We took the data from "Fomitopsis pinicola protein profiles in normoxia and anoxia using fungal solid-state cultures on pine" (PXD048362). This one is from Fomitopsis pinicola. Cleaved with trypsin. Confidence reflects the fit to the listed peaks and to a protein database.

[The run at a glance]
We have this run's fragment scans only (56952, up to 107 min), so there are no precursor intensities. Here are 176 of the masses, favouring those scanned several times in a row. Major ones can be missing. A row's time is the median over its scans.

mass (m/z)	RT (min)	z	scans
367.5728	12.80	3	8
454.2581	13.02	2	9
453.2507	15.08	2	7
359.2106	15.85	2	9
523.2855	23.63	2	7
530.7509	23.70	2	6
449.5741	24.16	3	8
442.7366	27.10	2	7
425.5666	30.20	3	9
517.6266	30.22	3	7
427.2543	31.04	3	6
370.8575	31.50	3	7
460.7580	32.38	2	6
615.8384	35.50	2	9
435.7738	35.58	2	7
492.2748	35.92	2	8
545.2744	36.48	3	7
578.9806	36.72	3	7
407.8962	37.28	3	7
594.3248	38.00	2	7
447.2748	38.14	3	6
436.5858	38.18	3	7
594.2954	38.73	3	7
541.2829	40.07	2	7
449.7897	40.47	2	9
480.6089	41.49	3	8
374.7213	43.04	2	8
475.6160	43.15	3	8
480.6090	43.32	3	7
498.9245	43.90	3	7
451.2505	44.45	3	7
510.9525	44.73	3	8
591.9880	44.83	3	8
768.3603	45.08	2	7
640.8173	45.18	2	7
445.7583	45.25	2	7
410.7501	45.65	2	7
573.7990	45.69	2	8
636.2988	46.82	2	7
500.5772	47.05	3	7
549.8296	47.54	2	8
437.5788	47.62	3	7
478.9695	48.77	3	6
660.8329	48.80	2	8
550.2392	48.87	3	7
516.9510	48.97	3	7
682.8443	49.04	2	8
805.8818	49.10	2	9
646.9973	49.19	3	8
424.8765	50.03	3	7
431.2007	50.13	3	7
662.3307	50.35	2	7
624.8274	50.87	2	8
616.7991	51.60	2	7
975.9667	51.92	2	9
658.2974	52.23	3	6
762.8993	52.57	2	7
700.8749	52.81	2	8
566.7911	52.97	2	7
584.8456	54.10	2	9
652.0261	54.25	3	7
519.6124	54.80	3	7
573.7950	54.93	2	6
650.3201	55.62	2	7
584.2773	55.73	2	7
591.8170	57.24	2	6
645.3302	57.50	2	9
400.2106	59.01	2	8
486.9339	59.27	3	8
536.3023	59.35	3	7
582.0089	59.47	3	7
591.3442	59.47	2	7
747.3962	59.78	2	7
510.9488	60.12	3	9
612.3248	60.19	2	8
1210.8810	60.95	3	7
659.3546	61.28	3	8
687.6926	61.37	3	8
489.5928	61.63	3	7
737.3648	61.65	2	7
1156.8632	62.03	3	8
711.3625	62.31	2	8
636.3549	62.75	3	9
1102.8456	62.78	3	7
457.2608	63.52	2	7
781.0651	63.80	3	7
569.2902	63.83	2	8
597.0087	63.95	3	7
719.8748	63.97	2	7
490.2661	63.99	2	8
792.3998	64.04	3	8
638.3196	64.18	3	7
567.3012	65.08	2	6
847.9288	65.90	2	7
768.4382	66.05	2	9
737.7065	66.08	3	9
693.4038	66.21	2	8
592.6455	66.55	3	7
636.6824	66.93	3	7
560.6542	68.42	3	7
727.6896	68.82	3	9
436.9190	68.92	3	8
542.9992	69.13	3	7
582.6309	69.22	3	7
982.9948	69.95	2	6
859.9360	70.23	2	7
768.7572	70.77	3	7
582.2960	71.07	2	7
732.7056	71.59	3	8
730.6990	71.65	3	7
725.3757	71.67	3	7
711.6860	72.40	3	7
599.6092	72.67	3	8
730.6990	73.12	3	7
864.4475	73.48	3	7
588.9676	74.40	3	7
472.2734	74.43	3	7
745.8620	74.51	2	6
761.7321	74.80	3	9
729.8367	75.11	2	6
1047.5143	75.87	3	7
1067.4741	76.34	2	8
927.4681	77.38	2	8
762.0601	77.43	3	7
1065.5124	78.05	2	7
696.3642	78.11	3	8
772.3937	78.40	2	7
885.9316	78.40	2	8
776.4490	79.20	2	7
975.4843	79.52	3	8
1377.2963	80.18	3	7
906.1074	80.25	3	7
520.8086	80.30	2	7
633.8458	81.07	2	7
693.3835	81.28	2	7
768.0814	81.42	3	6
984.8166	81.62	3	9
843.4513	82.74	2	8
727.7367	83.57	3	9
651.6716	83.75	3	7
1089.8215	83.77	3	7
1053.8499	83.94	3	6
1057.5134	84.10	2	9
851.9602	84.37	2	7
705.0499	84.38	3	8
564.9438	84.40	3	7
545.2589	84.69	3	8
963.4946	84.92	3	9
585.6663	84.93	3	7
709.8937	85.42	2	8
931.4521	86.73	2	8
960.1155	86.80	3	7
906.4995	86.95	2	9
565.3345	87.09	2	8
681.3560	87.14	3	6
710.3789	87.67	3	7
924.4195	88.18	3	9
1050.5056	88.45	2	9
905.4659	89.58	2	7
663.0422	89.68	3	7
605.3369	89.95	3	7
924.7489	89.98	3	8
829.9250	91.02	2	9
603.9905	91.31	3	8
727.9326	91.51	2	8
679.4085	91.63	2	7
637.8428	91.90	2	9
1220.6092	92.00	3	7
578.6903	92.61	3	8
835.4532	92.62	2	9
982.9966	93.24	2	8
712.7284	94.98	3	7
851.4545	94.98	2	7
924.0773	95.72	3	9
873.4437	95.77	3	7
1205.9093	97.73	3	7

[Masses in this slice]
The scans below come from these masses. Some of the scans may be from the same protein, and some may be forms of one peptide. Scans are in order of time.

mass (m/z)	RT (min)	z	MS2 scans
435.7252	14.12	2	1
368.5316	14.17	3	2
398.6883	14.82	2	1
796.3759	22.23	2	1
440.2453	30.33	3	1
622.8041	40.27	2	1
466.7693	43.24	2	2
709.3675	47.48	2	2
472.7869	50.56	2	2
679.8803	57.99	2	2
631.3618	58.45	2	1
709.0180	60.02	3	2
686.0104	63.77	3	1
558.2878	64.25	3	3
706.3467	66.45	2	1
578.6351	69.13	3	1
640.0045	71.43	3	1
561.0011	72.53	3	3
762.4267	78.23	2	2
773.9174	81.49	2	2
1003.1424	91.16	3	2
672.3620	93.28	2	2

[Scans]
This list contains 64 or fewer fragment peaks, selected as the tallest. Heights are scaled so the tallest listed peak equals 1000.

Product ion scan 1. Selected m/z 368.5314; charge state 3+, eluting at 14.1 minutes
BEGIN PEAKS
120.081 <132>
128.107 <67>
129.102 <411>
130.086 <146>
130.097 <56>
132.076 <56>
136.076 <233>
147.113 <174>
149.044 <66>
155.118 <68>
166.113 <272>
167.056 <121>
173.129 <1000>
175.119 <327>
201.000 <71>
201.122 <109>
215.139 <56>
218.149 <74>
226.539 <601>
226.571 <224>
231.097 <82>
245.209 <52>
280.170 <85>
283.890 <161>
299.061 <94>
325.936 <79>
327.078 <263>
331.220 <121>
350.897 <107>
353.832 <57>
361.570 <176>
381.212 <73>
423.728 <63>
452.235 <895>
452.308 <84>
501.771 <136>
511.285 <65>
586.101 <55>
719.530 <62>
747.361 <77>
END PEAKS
Possible peptides:
1) TVGGTELDRR 0.99
From: Actin-like ATPase domain-containing protein (FOMPIDRAFT_1024442, S8E252, Fomitopsis schrenkii)
Ions assigned:
166.11 y(2)^2
173.13 a(2)
175.12 y(1)
201.12 b(2)
231.10 internal TE
280.17 y(4)^2
331.22 y(2)
423.73 y(7)^2
452.24 y(8)^2
501.77 y(9)^2

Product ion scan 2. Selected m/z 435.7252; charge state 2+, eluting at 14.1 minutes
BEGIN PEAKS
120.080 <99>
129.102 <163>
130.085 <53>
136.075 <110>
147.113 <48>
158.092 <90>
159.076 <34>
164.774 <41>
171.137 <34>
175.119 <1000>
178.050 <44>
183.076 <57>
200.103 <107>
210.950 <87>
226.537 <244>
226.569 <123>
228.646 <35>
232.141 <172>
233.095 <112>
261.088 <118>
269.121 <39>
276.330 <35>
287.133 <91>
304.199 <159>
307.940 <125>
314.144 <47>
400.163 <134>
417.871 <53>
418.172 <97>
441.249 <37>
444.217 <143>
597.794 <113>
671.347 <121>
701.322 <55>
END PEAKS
Possible peptides:
1) AQNIPDGR 0.98
From: Nucleoporin Nup133/Nup155-like C-terminal domain-containing protein (FOMPIDRAFT_1061291, S8E019, Fomitopsis schrenkii)
Ions assigned:
158.09 y(1)-17
175.12 y(1)
183.08 b(2)-17
200.10 b(2)
232.14 y(2)
314.14 b(3)
444.22 y(4)
671.35 y(6)

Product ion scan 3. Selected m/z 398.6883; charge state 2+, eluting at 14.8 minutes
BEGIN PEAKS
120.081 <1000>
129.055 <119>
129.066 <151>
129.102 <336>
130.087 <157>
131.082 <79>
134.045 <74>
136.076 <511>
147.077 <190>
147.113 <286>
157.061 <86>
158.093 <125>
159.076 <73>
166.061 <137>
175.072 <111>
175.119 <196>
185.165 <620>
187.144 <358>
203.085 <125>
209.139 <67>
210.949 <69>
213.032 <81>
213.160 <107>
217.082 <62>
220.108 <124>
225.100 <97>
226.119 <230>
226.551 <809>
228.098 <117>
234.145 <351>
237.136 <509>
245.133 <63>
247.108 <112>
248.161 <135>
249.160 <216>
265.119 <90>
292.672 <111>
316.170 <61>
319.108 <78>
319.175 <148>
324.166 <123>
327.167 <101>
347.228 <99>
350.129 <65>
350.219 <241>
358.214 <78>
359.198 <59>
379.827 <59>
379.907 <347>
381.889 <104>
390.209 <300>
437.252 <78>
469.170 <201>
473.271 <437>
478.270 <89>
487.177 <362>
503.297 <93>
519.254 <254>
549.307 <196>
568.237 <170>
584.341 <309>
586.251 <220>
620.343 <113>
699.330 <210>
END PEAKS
Possible peptides:
1) SC(cam)AMISK 0.90
From: Ribonucleoside-diphosphate reductase (FOMPIDRAFT_1130215, S8FDH0, Fomitopsis schrenkii)
Ions assigned:
129.10 y(1)-18
130.09 y(1)-17
147.11 y(1)
234.15 y(2)
319.11 b(3)
347.23 y(3)
478.27 y(4)
549.31 y(5)

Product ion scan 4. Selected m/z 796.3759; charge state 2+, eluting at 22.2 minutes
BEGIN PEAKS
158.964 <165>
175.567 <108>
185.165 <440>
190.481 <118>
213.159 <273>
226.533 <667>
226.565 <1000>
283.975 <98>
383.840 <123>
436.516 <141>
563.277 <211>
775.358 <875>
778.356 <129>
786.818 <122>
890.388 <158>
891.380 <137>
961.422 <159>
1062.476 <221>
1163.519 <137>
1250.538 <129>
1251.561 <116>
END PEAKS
Possible peptides:
1) LVESTTADPDTAESR 0.99
From: Nucleoporin Nup133/Nup155-like C-terminal domain-containing protein (FOMPIDRAFT_1061291, S8E019, Fomitopsis schrenkii)
Ions assigned:
185.17 a(2)
213.16 b(2)
563.28 y(5)
775.36 y(7)
890.39 y(8)
961.42 y(9)
1062.48 y(10)
1163.52 y(11)
1250.54 y(12)

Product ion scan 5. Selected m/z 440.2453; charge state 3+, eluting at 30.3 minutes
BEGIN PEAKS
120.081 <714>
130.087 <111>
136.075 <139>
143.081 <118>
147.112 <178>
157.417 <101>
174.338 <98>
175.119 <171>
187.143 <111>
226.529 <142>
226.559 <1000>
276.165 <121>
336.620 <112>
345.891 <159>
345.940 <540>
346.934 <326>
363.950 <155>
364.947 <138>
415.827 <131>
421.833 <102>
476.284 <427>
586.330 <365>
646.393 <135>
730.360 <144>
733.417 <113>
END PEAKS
Possible peptides:
1) FGRPQSGLSLTR 0.99
From: Nucleoporin Nup133/Nup155-like C-terminal domain-containing protein (FOMPIDRAFT_1061291, S8E019, Fomitopsis schrenkii)
Ions assigned:
120.08 Imm-F
175.12 y(1)
276.17 y(2)
476.28 y(4)
586.33 y(11)^2
646.39 y(6)
730.36 b(7)
733.42 y(7)

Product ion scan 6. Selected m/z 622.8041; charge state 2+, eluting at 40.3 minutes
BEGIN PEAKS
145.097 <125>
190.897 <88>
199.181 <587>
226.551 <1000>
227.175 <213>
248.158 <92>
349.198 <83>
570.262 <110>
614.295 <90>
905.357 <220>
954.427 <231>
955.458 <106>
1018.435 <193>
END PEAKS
Possible peptides:
1) LILGC(cam)M(ox)SYGSK 0.65
2) IILGC(cam)M(ox)SYGSK 0.25
The sequence fits with Ile and with Leu.
From: NADP-dependent oxidoreductase domain-containing protein (FOMPIDRAFT_1026259, S8DNT8, Fomitopsis schrenkii)
Ions assigned (top candidate):
199.18 a(2)
227.18 b(2)
614.30 p-17^2
905.36 y(8)
954.43 b(8)
1018.44 y(9)

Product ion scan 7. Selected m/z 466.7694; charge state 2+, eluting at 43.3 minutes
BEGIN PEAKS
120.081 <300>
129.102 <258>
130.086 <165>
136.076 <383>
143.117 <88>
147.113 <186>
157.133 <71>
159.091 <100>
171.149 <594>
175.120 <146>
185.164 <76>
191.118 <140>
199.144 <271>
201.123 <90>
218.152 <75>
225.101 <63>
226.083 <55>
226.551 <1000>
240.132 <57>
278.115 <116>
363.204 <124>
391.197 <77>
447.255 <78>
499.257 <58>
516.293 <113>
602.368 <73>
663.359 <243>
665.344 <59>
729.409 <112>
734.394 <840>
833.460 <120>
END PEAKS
Possible peptides:
1) VVAFNLNR 0.99
From: Ribonucleoside-diphosphate reductase (FOMPIDRAFT_1130215, S8FDH0, Fomitopsis schrenkii)
Ions assigned:
120.08 Imm-F
171.15 a(2)
175.12 y(1)
199.14 b(2)
499.26 y(4)-17
516.29 y(4)
663.36 y(5)
734.39 y(6)
833.46 y(7)

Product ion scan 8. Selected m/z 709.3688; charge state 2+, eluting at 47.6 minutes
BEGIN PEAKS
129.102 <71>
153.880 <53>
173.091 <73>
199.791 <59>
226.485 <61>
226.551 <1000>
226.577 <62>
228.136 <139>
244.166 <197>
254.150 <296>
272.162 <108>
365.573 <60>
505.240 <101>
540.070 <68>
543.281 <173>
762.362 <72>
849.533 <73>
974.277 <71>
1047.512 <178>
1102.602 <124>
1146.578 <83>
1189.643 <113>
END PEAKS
Possible peptides:
1) ATVVGFSNVPSDPK 0.90
From: Actin-like ATPase domain-containing protein (FOMPIDRAFT_1024442, S8E252, Fomitopsis schrenkii)
Ions assigned:
129.10 y(1)-18
173.09 b(2)
244.17 y(2)
254.15 b(3)-18
272.16 b(3)
543.28 y(5)
1047.51 y(10)
1146.58 y(11)

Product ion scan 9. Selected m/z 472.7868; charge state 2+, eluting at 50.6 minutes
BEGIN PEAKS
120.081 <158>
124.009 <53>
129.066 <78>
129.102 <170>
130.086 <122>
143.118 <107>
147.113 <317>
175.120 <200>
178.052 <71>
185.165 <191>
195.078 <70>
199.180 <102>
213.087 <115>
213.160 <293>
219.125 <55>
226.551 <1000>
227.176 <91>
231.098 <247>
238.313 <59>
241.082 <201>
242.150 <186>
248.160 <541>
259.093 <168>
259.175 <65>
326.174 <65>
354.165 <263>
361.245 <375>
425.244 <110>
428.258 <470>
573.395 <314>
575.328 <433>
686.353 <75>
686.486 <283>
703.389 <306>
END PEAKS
Possible peptides:
1) EELVILTK 0.95
2) EELVIITK 0.05
The sequence fits with Ile and with Leu.
From: NADP-dependent oxidoreductase domain-containing protein (FOMPIDRAFT_1026259, S8DNT8, Fomitopsis schrenkii)
Ions assigned (top candidate):
129.10 y(1)-18
130.09 y(1)-17
147.11 y(1)
231.10 a(2)
241.08 b(2)-18
248.16 y(2)
259.09 b(2)
354.17 b(3)-18
361.25 y(3)
573.40 y(5)
686.49 y(6)

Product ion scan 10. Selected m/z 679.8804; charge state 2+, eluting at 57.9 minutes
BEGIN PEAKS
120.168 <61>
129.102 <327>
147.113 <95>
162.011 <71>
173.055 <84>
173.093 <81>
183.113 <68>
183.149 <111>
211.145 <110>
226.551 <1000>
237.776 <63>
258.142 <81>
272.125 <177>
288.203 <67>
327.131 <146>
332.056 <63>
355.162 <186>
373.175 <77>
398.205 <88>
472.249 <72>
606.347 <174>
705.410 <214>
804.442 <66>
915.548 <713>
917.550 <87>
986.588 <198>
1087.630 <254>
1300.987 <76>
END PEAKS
Possible peptides:
1) DGVTAPIVGTTSLK 0.99
From: NADP-dependent oxidoreductase domain-containing protein (FOMPIDRAFT_1026259, S8DNT8, Fomitopsis schrenkii)
Ions assigned:
129.10 y(1)-18
147.11 y(1)
173.06 b(2)
173.09 internal TA
183.15 internal PI-28
211.15 internal PI
258.14 internal GVT
272.13 b(3)
355.16 b(4)-18
373.18 b(4)
606.35 y(6)
705.41 y(7)
915.55 y(9)
986.59 y(10)
1087.63 y(11)

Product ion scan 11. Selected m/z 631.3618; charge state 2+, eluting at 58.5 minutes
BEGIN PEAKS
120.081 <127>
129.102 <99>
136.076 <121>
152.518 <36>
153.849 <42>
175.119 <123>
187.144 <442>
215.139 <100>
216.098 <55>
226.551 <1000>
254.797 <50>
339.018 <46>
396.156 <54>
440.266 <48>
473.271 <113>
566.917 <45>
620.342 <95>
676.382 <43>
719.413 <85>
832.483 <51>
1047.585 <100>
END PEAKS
Possible peptides:
1) TINTLVFPAGTK 0.90
From: Actin-like ATPase domain-containing protein (FOMPIDRAFT_1024442, S8E252, Fomitopsis schrenkii)
Ions assigned:
120.08 Imm-F
129.10 y(1)-18
187.14 a(2)
215.14 b(2)
473.27 y(5)
620.34 y(6)
719.41 y(7)
832.48 y(8)
1047.59 y(10)

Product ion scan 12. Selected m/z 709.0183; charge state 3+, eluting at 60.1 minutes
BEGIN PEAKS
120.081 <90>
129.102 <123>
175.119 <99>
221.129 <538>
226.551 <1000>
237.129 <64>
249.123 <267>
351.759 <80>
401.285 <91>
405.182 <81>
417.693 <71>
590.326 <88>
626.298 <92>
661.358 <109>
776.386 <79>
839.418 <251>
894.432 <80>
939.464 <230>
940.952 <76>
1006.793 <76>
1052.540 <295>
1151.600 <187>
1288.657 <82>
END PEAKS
Possible peptides:
1) TFAQPEYHVIYDAGASSIR 0.99
From: Actin-like ATPase domain-containing protein (FOMPIDRAFT_1024442, S8E252, Fomitopsis schrenkii)
Ions assigned:
120.08 Imm-F
175.12 y(1)
221.13 a(2)
249.12 b(2)
590.33 y(6)
661.36 y(7)
776.39 y(8)
839.42 y(15)^2
894.43 y(16)-18^2
939.46 y(9)
1052.54 y(10)
1151.60 y(11)
1288.66 y(12)

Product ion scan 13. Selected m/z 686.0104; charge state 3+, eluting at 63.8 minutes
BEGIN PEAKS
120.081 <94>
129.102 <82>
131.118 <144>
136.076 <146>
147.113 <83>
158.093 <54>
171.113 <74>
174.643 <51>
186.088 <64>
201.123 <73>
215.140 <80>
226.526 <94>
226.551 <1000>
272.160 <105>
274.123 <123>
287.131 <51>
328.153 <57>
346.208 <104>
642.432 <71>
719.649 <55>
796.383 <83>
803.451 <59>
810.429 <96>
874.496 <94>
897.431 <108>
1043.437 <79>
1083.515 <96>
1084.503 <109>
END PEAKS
Possible peptides:
1) LC(cam)YGLDQDHVDPIAIAQK 0.60
From: Ribonucleoside-diphosphate reductase (FOMPIDRAFT_1130215, S8FDH0, Fomitopsis schrenkii), if the peptide is right
Ions assigned:
129.10 y(1)-18
136.08 Imm-Y
147.11 y(1)
274.12 b(2)
346.21 y(3)
810.43 y(15)^2

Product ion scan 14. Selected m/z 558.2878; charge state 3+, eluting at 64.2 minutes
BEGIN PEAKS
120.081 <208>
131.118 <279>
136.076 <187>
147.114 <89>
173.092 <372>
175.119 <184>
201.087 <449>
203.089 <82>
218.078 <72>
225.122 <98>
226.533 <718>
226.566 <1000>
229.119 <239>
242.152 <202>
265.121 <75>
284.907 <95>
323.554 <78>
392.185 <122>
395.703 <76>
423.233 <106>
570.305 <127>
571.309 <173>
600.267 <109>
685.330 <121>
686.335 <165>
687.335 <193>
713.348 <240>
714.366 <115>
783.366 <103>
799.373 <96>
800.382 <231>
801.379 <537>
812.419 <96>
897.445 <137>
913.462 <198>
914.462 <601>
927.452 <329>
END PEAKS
Possible peptides:
1) LQVEYIDVLQC(cam)HR 0.99
From: NADP-dependent oxidoreductase domain-containing protein (FOMPIDRAFT_1026259, S8DNT8, Fomitopsis schrenkii)
Ions assigned:
136.08 Imm-Y
175.12 y(1)
225.12 b(2)-17
242.15 b(2)
600.27 y(4)
713.35 y(5)
812.42 y(6)
927.45 y(7)
Looks chimeric with: AELNDFFTR, 2+, precursor 556.77. Ions: b(2) 201.09, y(3) 423.23, y(4) 570.31, y(5) 685.33, y(6) 799.37

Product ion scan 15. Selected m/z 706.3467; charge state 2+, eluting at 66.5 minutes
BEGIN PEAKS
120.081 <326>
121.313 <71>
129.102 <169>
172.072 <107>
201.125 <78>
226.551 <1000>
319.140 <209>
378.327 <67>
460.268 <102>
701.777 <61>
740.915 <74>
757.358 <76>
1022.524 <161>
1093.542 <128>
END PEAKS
Possible peptides:
1) NGFASEAFQLAEK 0.90
From: Nucleoporin Nup133/Nup155-like C-terminal domain-containing protein (FOMPIDRAFT_1061291, S8E019, Fomitopsis schrenkii)
Ions assigned:
120.08 Imm-F
129.10 y(1)-18
172.07 b(2)
319.14 b(3)
460.27 y(4)
1022.52 y(9)
1093.54 y(10)

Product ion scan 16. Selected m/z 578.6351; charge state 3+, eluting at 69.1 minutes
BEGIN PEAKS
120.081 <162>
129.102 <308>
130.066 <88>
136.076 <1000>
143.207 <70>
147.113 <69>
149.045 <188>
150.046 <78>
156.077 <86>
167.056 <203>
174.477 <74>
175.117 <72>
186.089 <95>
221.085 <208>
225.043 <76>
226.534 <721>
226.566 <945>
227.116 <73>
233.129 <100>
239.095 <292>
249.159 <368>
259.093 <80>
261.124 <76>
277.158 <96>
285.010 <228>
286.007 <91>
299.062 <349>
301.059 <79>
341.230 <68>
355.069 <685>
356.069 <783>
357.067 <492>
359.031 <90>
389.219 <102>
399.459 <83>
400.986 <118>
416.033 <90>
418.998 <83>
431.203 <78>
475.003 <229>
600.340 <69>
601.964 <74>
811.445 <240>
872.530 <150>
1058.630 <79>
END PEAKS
Possible peptides:
1) YLEEPYKPLAVFGHA 0.90
From: NADP-dependent oxidoreductase domain-containing protein (FOMPIDRAFT_1026259, S8DNT8, Fomitopsis schrenkii)
Ions assigned:
120.08 Imm-F
136.08 Imm-Y
227.12 y(2)
249.16 a(2)
277.16 b(2)
389.22 internal PYK
431.20 y(4)
600.34 y(11)^2
811.45 y(8)

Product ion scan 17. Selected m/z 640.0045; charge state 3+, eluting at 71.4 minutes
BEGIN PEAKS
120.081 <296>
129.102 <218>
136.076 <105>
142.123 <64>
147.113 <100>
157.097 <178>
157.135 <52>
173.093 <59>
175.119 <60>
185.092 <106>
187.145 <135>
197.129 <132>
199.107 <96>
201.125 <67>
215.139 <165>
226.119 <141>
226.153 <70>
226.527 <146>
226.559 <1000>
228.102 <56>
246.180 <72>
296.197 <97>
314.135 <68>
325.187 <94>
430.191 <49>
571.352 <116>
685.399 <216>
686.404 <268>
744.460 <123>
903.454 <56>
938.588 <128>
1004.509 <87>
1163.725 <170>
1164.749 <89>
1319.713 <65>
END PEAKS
Possible peptides:
1) SPELTATFYSHLPVEVK 0.85
From: Nucleoporin Nup133/Nup155-like C-terminal domain-containing protein (FOMPIDRAFT_1061291, S8E019, Fomitopsis schrenkii)
Ions assigned:
120.08 Imm-F
129.10 y(1)-18
136.08 Imm-Y
147.11 y(1)
157.10 a(2)
185.09 b(2)
246.18 y(2)
314.14 b(3)
571.35 y(5)
1319.71 y(11)

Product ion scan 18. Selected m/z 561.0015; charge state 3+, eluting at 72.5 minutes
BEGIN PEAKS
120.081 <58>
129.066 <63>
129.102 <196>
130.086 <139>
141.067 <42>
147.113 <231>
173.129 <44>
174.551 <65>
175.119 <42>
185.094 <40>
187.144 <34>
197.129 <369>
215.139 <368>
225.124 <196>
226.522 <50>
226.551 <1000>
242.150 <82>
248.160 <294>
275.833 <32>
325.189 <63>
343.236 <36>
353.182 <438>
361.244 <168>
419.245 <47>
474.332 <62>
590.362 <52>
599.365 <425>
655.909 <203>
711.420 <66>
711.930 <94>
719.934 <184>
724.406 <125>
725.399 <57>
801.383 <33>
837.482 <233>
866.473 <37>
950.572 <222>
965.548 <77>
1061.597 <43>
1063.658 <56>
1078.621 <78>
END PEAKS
Compared with scan 9, this peptide measures about 736.42 Da heavier. Shared peaks include scan 9's y(1), y(2) and y(3).
Possible peptides:
1) ELQLPREELVILTK 0.99
From: NADP-dependent oxidoreductase domain-containing protein (FOMPIDRAFT_1026259, S8DNT8, Fomitopsis schrenkii)
Ions assigned:
129.10 y(1)-18
130.09 y(1)-17
147.11 y(1)
215.14 a(2)
225.12 b(2)-18
242.15 internal LQ
248.16 y(2)
343.24 y(3)-18
353.18 b(3)-18
361.24 y(3)
474.33 y(4)
590.36 y(10)-18^2
599.37 y(10)^2
655.91 y(11)^2
711.42 y(12)-17^2
719.93 y(12)^2
866.47 b(7)

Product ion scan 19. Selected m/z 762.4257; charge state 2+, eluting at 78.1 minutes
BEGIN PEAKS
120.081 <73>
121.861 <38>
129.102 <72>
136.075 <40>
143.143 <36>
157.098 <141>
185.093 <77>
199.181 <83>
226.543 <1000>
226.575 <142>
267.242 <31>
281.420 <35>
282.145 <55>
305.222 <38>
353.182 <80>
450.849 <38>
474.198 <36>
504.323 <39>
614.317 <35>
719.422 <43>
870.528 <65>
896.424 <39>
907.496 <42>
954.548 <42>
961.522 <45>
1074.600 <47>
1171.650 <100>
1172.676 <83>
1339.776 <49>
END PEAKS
Possible peptides:
1) SPPAPGFPTELLVAK 0.90
From: Actin-like ATPase domain-containing protein (FOMPIDRAFT_1024442, S8E252, Fomitopsis schrenkii)
Ions assigned:
120.08 Imm-F
129.10 y(1)-18
157.10 a(2)
185.09 b(2)
282.15 b(3)
353.18 b(4)
870.53 y(8)
1339.78 y(13)

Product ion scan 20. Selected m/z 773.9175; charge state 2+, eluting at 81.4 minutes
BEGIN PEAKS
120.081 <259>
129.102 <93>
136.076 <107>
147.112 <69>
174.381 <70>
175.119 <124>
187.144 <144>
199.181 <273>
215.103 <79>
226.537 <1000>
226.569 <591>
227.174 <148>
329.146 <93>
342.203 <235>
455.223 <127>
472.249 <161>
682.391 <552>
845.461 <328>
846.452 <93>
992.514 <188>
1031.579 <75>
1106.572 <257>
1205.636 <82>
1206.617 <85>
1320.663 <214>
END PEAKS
Possible peptides:
1) IIDVNFYPIPEAR 0.99
From: Ribonucleoside-diphosphate reductase (FOMPIDRAFT_1130215, S8FDH0, Fomitopsis schrenkii)
Ions assigned:
120.08 Imm-F
136.08 Imm-Y
175.12 y(1)
199.18 a(2)
215.10 internal DV
227.17 b(2)
329.15 internal DVN
342.20 b(3)
455.22 y(4)-17
472.25 y(4)
682.39 y(6)
845.46 y(7)
992.51 y(8)
1106.57 y(9)
1205.64 y(10)
1320.66 y(11)

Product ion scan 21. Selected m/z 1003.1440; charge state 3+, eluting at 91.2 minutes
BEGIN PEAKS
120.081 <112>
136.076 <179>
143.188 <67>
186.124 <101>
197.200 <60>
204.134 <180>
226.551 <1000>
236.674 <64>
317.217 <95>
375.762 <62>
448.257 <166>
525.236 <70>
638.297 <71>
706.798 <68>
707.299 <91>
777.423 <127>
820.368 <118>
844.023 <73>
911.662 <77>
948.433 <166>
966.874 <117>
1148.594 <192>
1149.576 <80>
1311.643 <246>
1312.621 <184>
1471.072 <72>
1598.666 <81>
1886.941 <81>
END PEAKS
Possible peptides:
1) YAYDHGIQTFDTANVYSNGLSEIMLGK 0.90
From: NADP-dependent oxidoreductase domain-containing protein (FOMPIDRAFT_1026259, S8DNT8, Fomitopsis schrenkii)
Ions assigned:
120.08 Imm-F
136.08 Imm-Y
186.12 y(2)-18
204.13 y(2)
317.22 y(3)
448.26 y(4)
525.24 b(9)^2
706.80 b(12)^2
707.30 b(12)^2 iso1
777.42 y(7)
820.37 b(7)
948.43 b(8)
1148.59 y(11)
1311.64 y(12)

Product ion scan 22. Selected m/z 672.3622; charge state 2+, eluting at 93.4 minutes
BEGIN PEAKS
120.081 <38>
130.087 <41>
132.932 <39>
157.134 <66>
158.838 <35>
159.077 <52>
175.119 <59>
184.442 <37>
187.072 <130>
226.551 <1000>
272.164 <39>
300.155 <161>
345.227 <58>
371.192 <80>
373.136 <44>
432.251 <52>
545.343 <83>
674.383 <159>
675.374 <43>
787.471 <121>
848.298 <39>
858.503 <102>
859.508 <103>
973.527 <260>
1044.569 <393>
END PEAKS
Possible peptides:
1) DAIADAIELSGLR 0.99
From: Actin-like ATPase domain-containing protein (FOMPIDRAFT_1024442, S8E252, Fomitopsis schrenkii)
Ions assigned:
159.08 a(2)
175.12 y(1)
187.07 b(2)
272.16 a(3)
300.16 b(3)
345.23 y(3)
371.19 b(4)
432.25 y(4)
545.34 y(5)
674.38 y(6)
787.47 y(7)
858.50 y(8)
859.51 y(8) iso1
973.53 y(9)
1044.57 y(10)

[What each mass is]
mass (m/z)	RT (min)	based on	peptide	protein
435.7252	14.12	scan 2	AQNIPDGR	Nucleoporin Nup133/Nup155-like C-terminal domain-containing protein (S8E019)
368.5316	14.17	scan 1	TVGGTELDRR	Actin-like ATPase domain-containing protein (S8E252)
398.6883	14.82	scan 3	SC(cam)AMISK	Ribonucleoside-diphosphate reductase (S8FDH0)
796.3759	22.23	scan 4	LVESTTADPDTAESR	Nucleoporin Nup133/Nup155-like C-terminal domain-containing protein (S8E019)
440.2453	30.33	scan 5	FGRPQSGLSLTR	Nucleoporin Nup133/Nup155-like C-terminal domain-containing protein (S8E019)
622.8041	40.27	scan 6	LILGC(cam)M(ox)SYGSK (I or L uncertain)	NADP-dependent oxidoreductase domain-containing protein (S8DNT8)
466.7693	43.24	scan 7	VVAFNLNR	Ribonucleoside-diphosphate reductase (S8FDH0)
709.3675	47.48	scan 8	ATVVGFSNVPSDPK	Actin-like ATPase domain-containing protein (S8E252)
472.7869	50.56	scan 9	EELVILTK	NADP-dependent oxidoreductase domain-containing protein (S8DNT8)
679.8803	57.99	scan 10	DGVTAPIVGTTSLK	NADP-dependent oxidoreductase domain-containing protein (S8DNT8)
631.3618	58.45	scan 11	TINTLVFPAGTK	Actin-like ATPase domain-containing protein (S8E252)
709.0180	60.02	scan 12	TFAQPEYHVIYDAGASSIR	Actin-like ATPase domain-containing protein (S8E252)
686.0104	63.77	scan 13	LC(cam)YGLDQDHVDPIAIAQK (uncertain)	Ribonucleoside-diphosphate reductase (S8FDH0), if the peptide is right
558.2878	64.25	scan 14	LQVEYIDVLQC(cam)HR	NADP-dependent oxidoreductase domain-containing protein (S8DNT8)
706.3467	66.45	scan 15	NGFASEAFQLAEK	Nucleoporin Nup133/Nup155-like C-terminal domain-containing protein (S8E019)
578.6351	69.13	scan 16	YLEEPYKPLAVFGHA	NADP-dependent oxidoreductase domain-containing protein (S8DNT8)
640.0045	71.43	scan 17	SPELTATFYSHLPVEVK	Nucleoporin Nup133/Nup155-like C-terminal domain-containing protein (S8E019)
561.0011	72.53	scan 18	ELQLPREELVILTK	NADP-dependent oxidoreductase domain-containing protein (S8DNT8)
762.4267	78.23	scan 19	SPPAPGFPTELLVAK	Actin-like ATPase domain-containing protein (S8E252)
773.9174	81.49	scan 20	IIDVNFYPIPEAR	Ribonucleoside-diphosphate reductase (S8FDH0)
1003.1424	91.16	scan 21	YAYDHGIQTFDTANVYSNGLSEIMLGK	NADP-dependent oxidoreductase domain-containing protein (S8DNT8)
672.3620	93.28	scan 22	DAIADAIELSGLR	Actin-like ATPase domain-containing protein (S8E252)

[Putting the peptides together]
- Scans 1, 8, 11, 12, 19 and 22: 6 peptides of Actin-like ATPase domain-containing protein (FOMPIDRAFT_1024442, S8E252, Fomitopsis schrenkii). These scans cover residues 176-188, 208-240, 261-270, 453-464 and 487-501 of its 873 residues.
- Scans 2, 4, 5, 15 and 17: 5 peptides of Nucleoporin Nup133/Nup155-like C-terminal domain-containing protein (FOMPIDRAFT_1061291, S8E019, Fomitopsis schrenkii). These scans cover residues 85-101, 256-267, 742-756, 818-830 and 1067-1074 of its 1197 residues.
- Scans 3, 7 and 20: 3 peptides of Ribonucleoside-diphosphate reductase (FOMPIDRAFT_1130215, S8FDH0, Fomitopsis schrenkii). These scans cover residues 238-244 and 472-492 of its 870 residues. Scan 13 may belong here too.
- Scans 6, 9, 10, 14, 16, 18 and 21: 7 peptides of NADP-dependent oxidoreductase domain-containing protein (FOMPIDRAFT_1026259, S8DNT8, Fomitopsis schrenkii). These scans cover residues 23-33, 52-78, 82-95, 140-152, 299-312 and 332-346 of its 346 residues.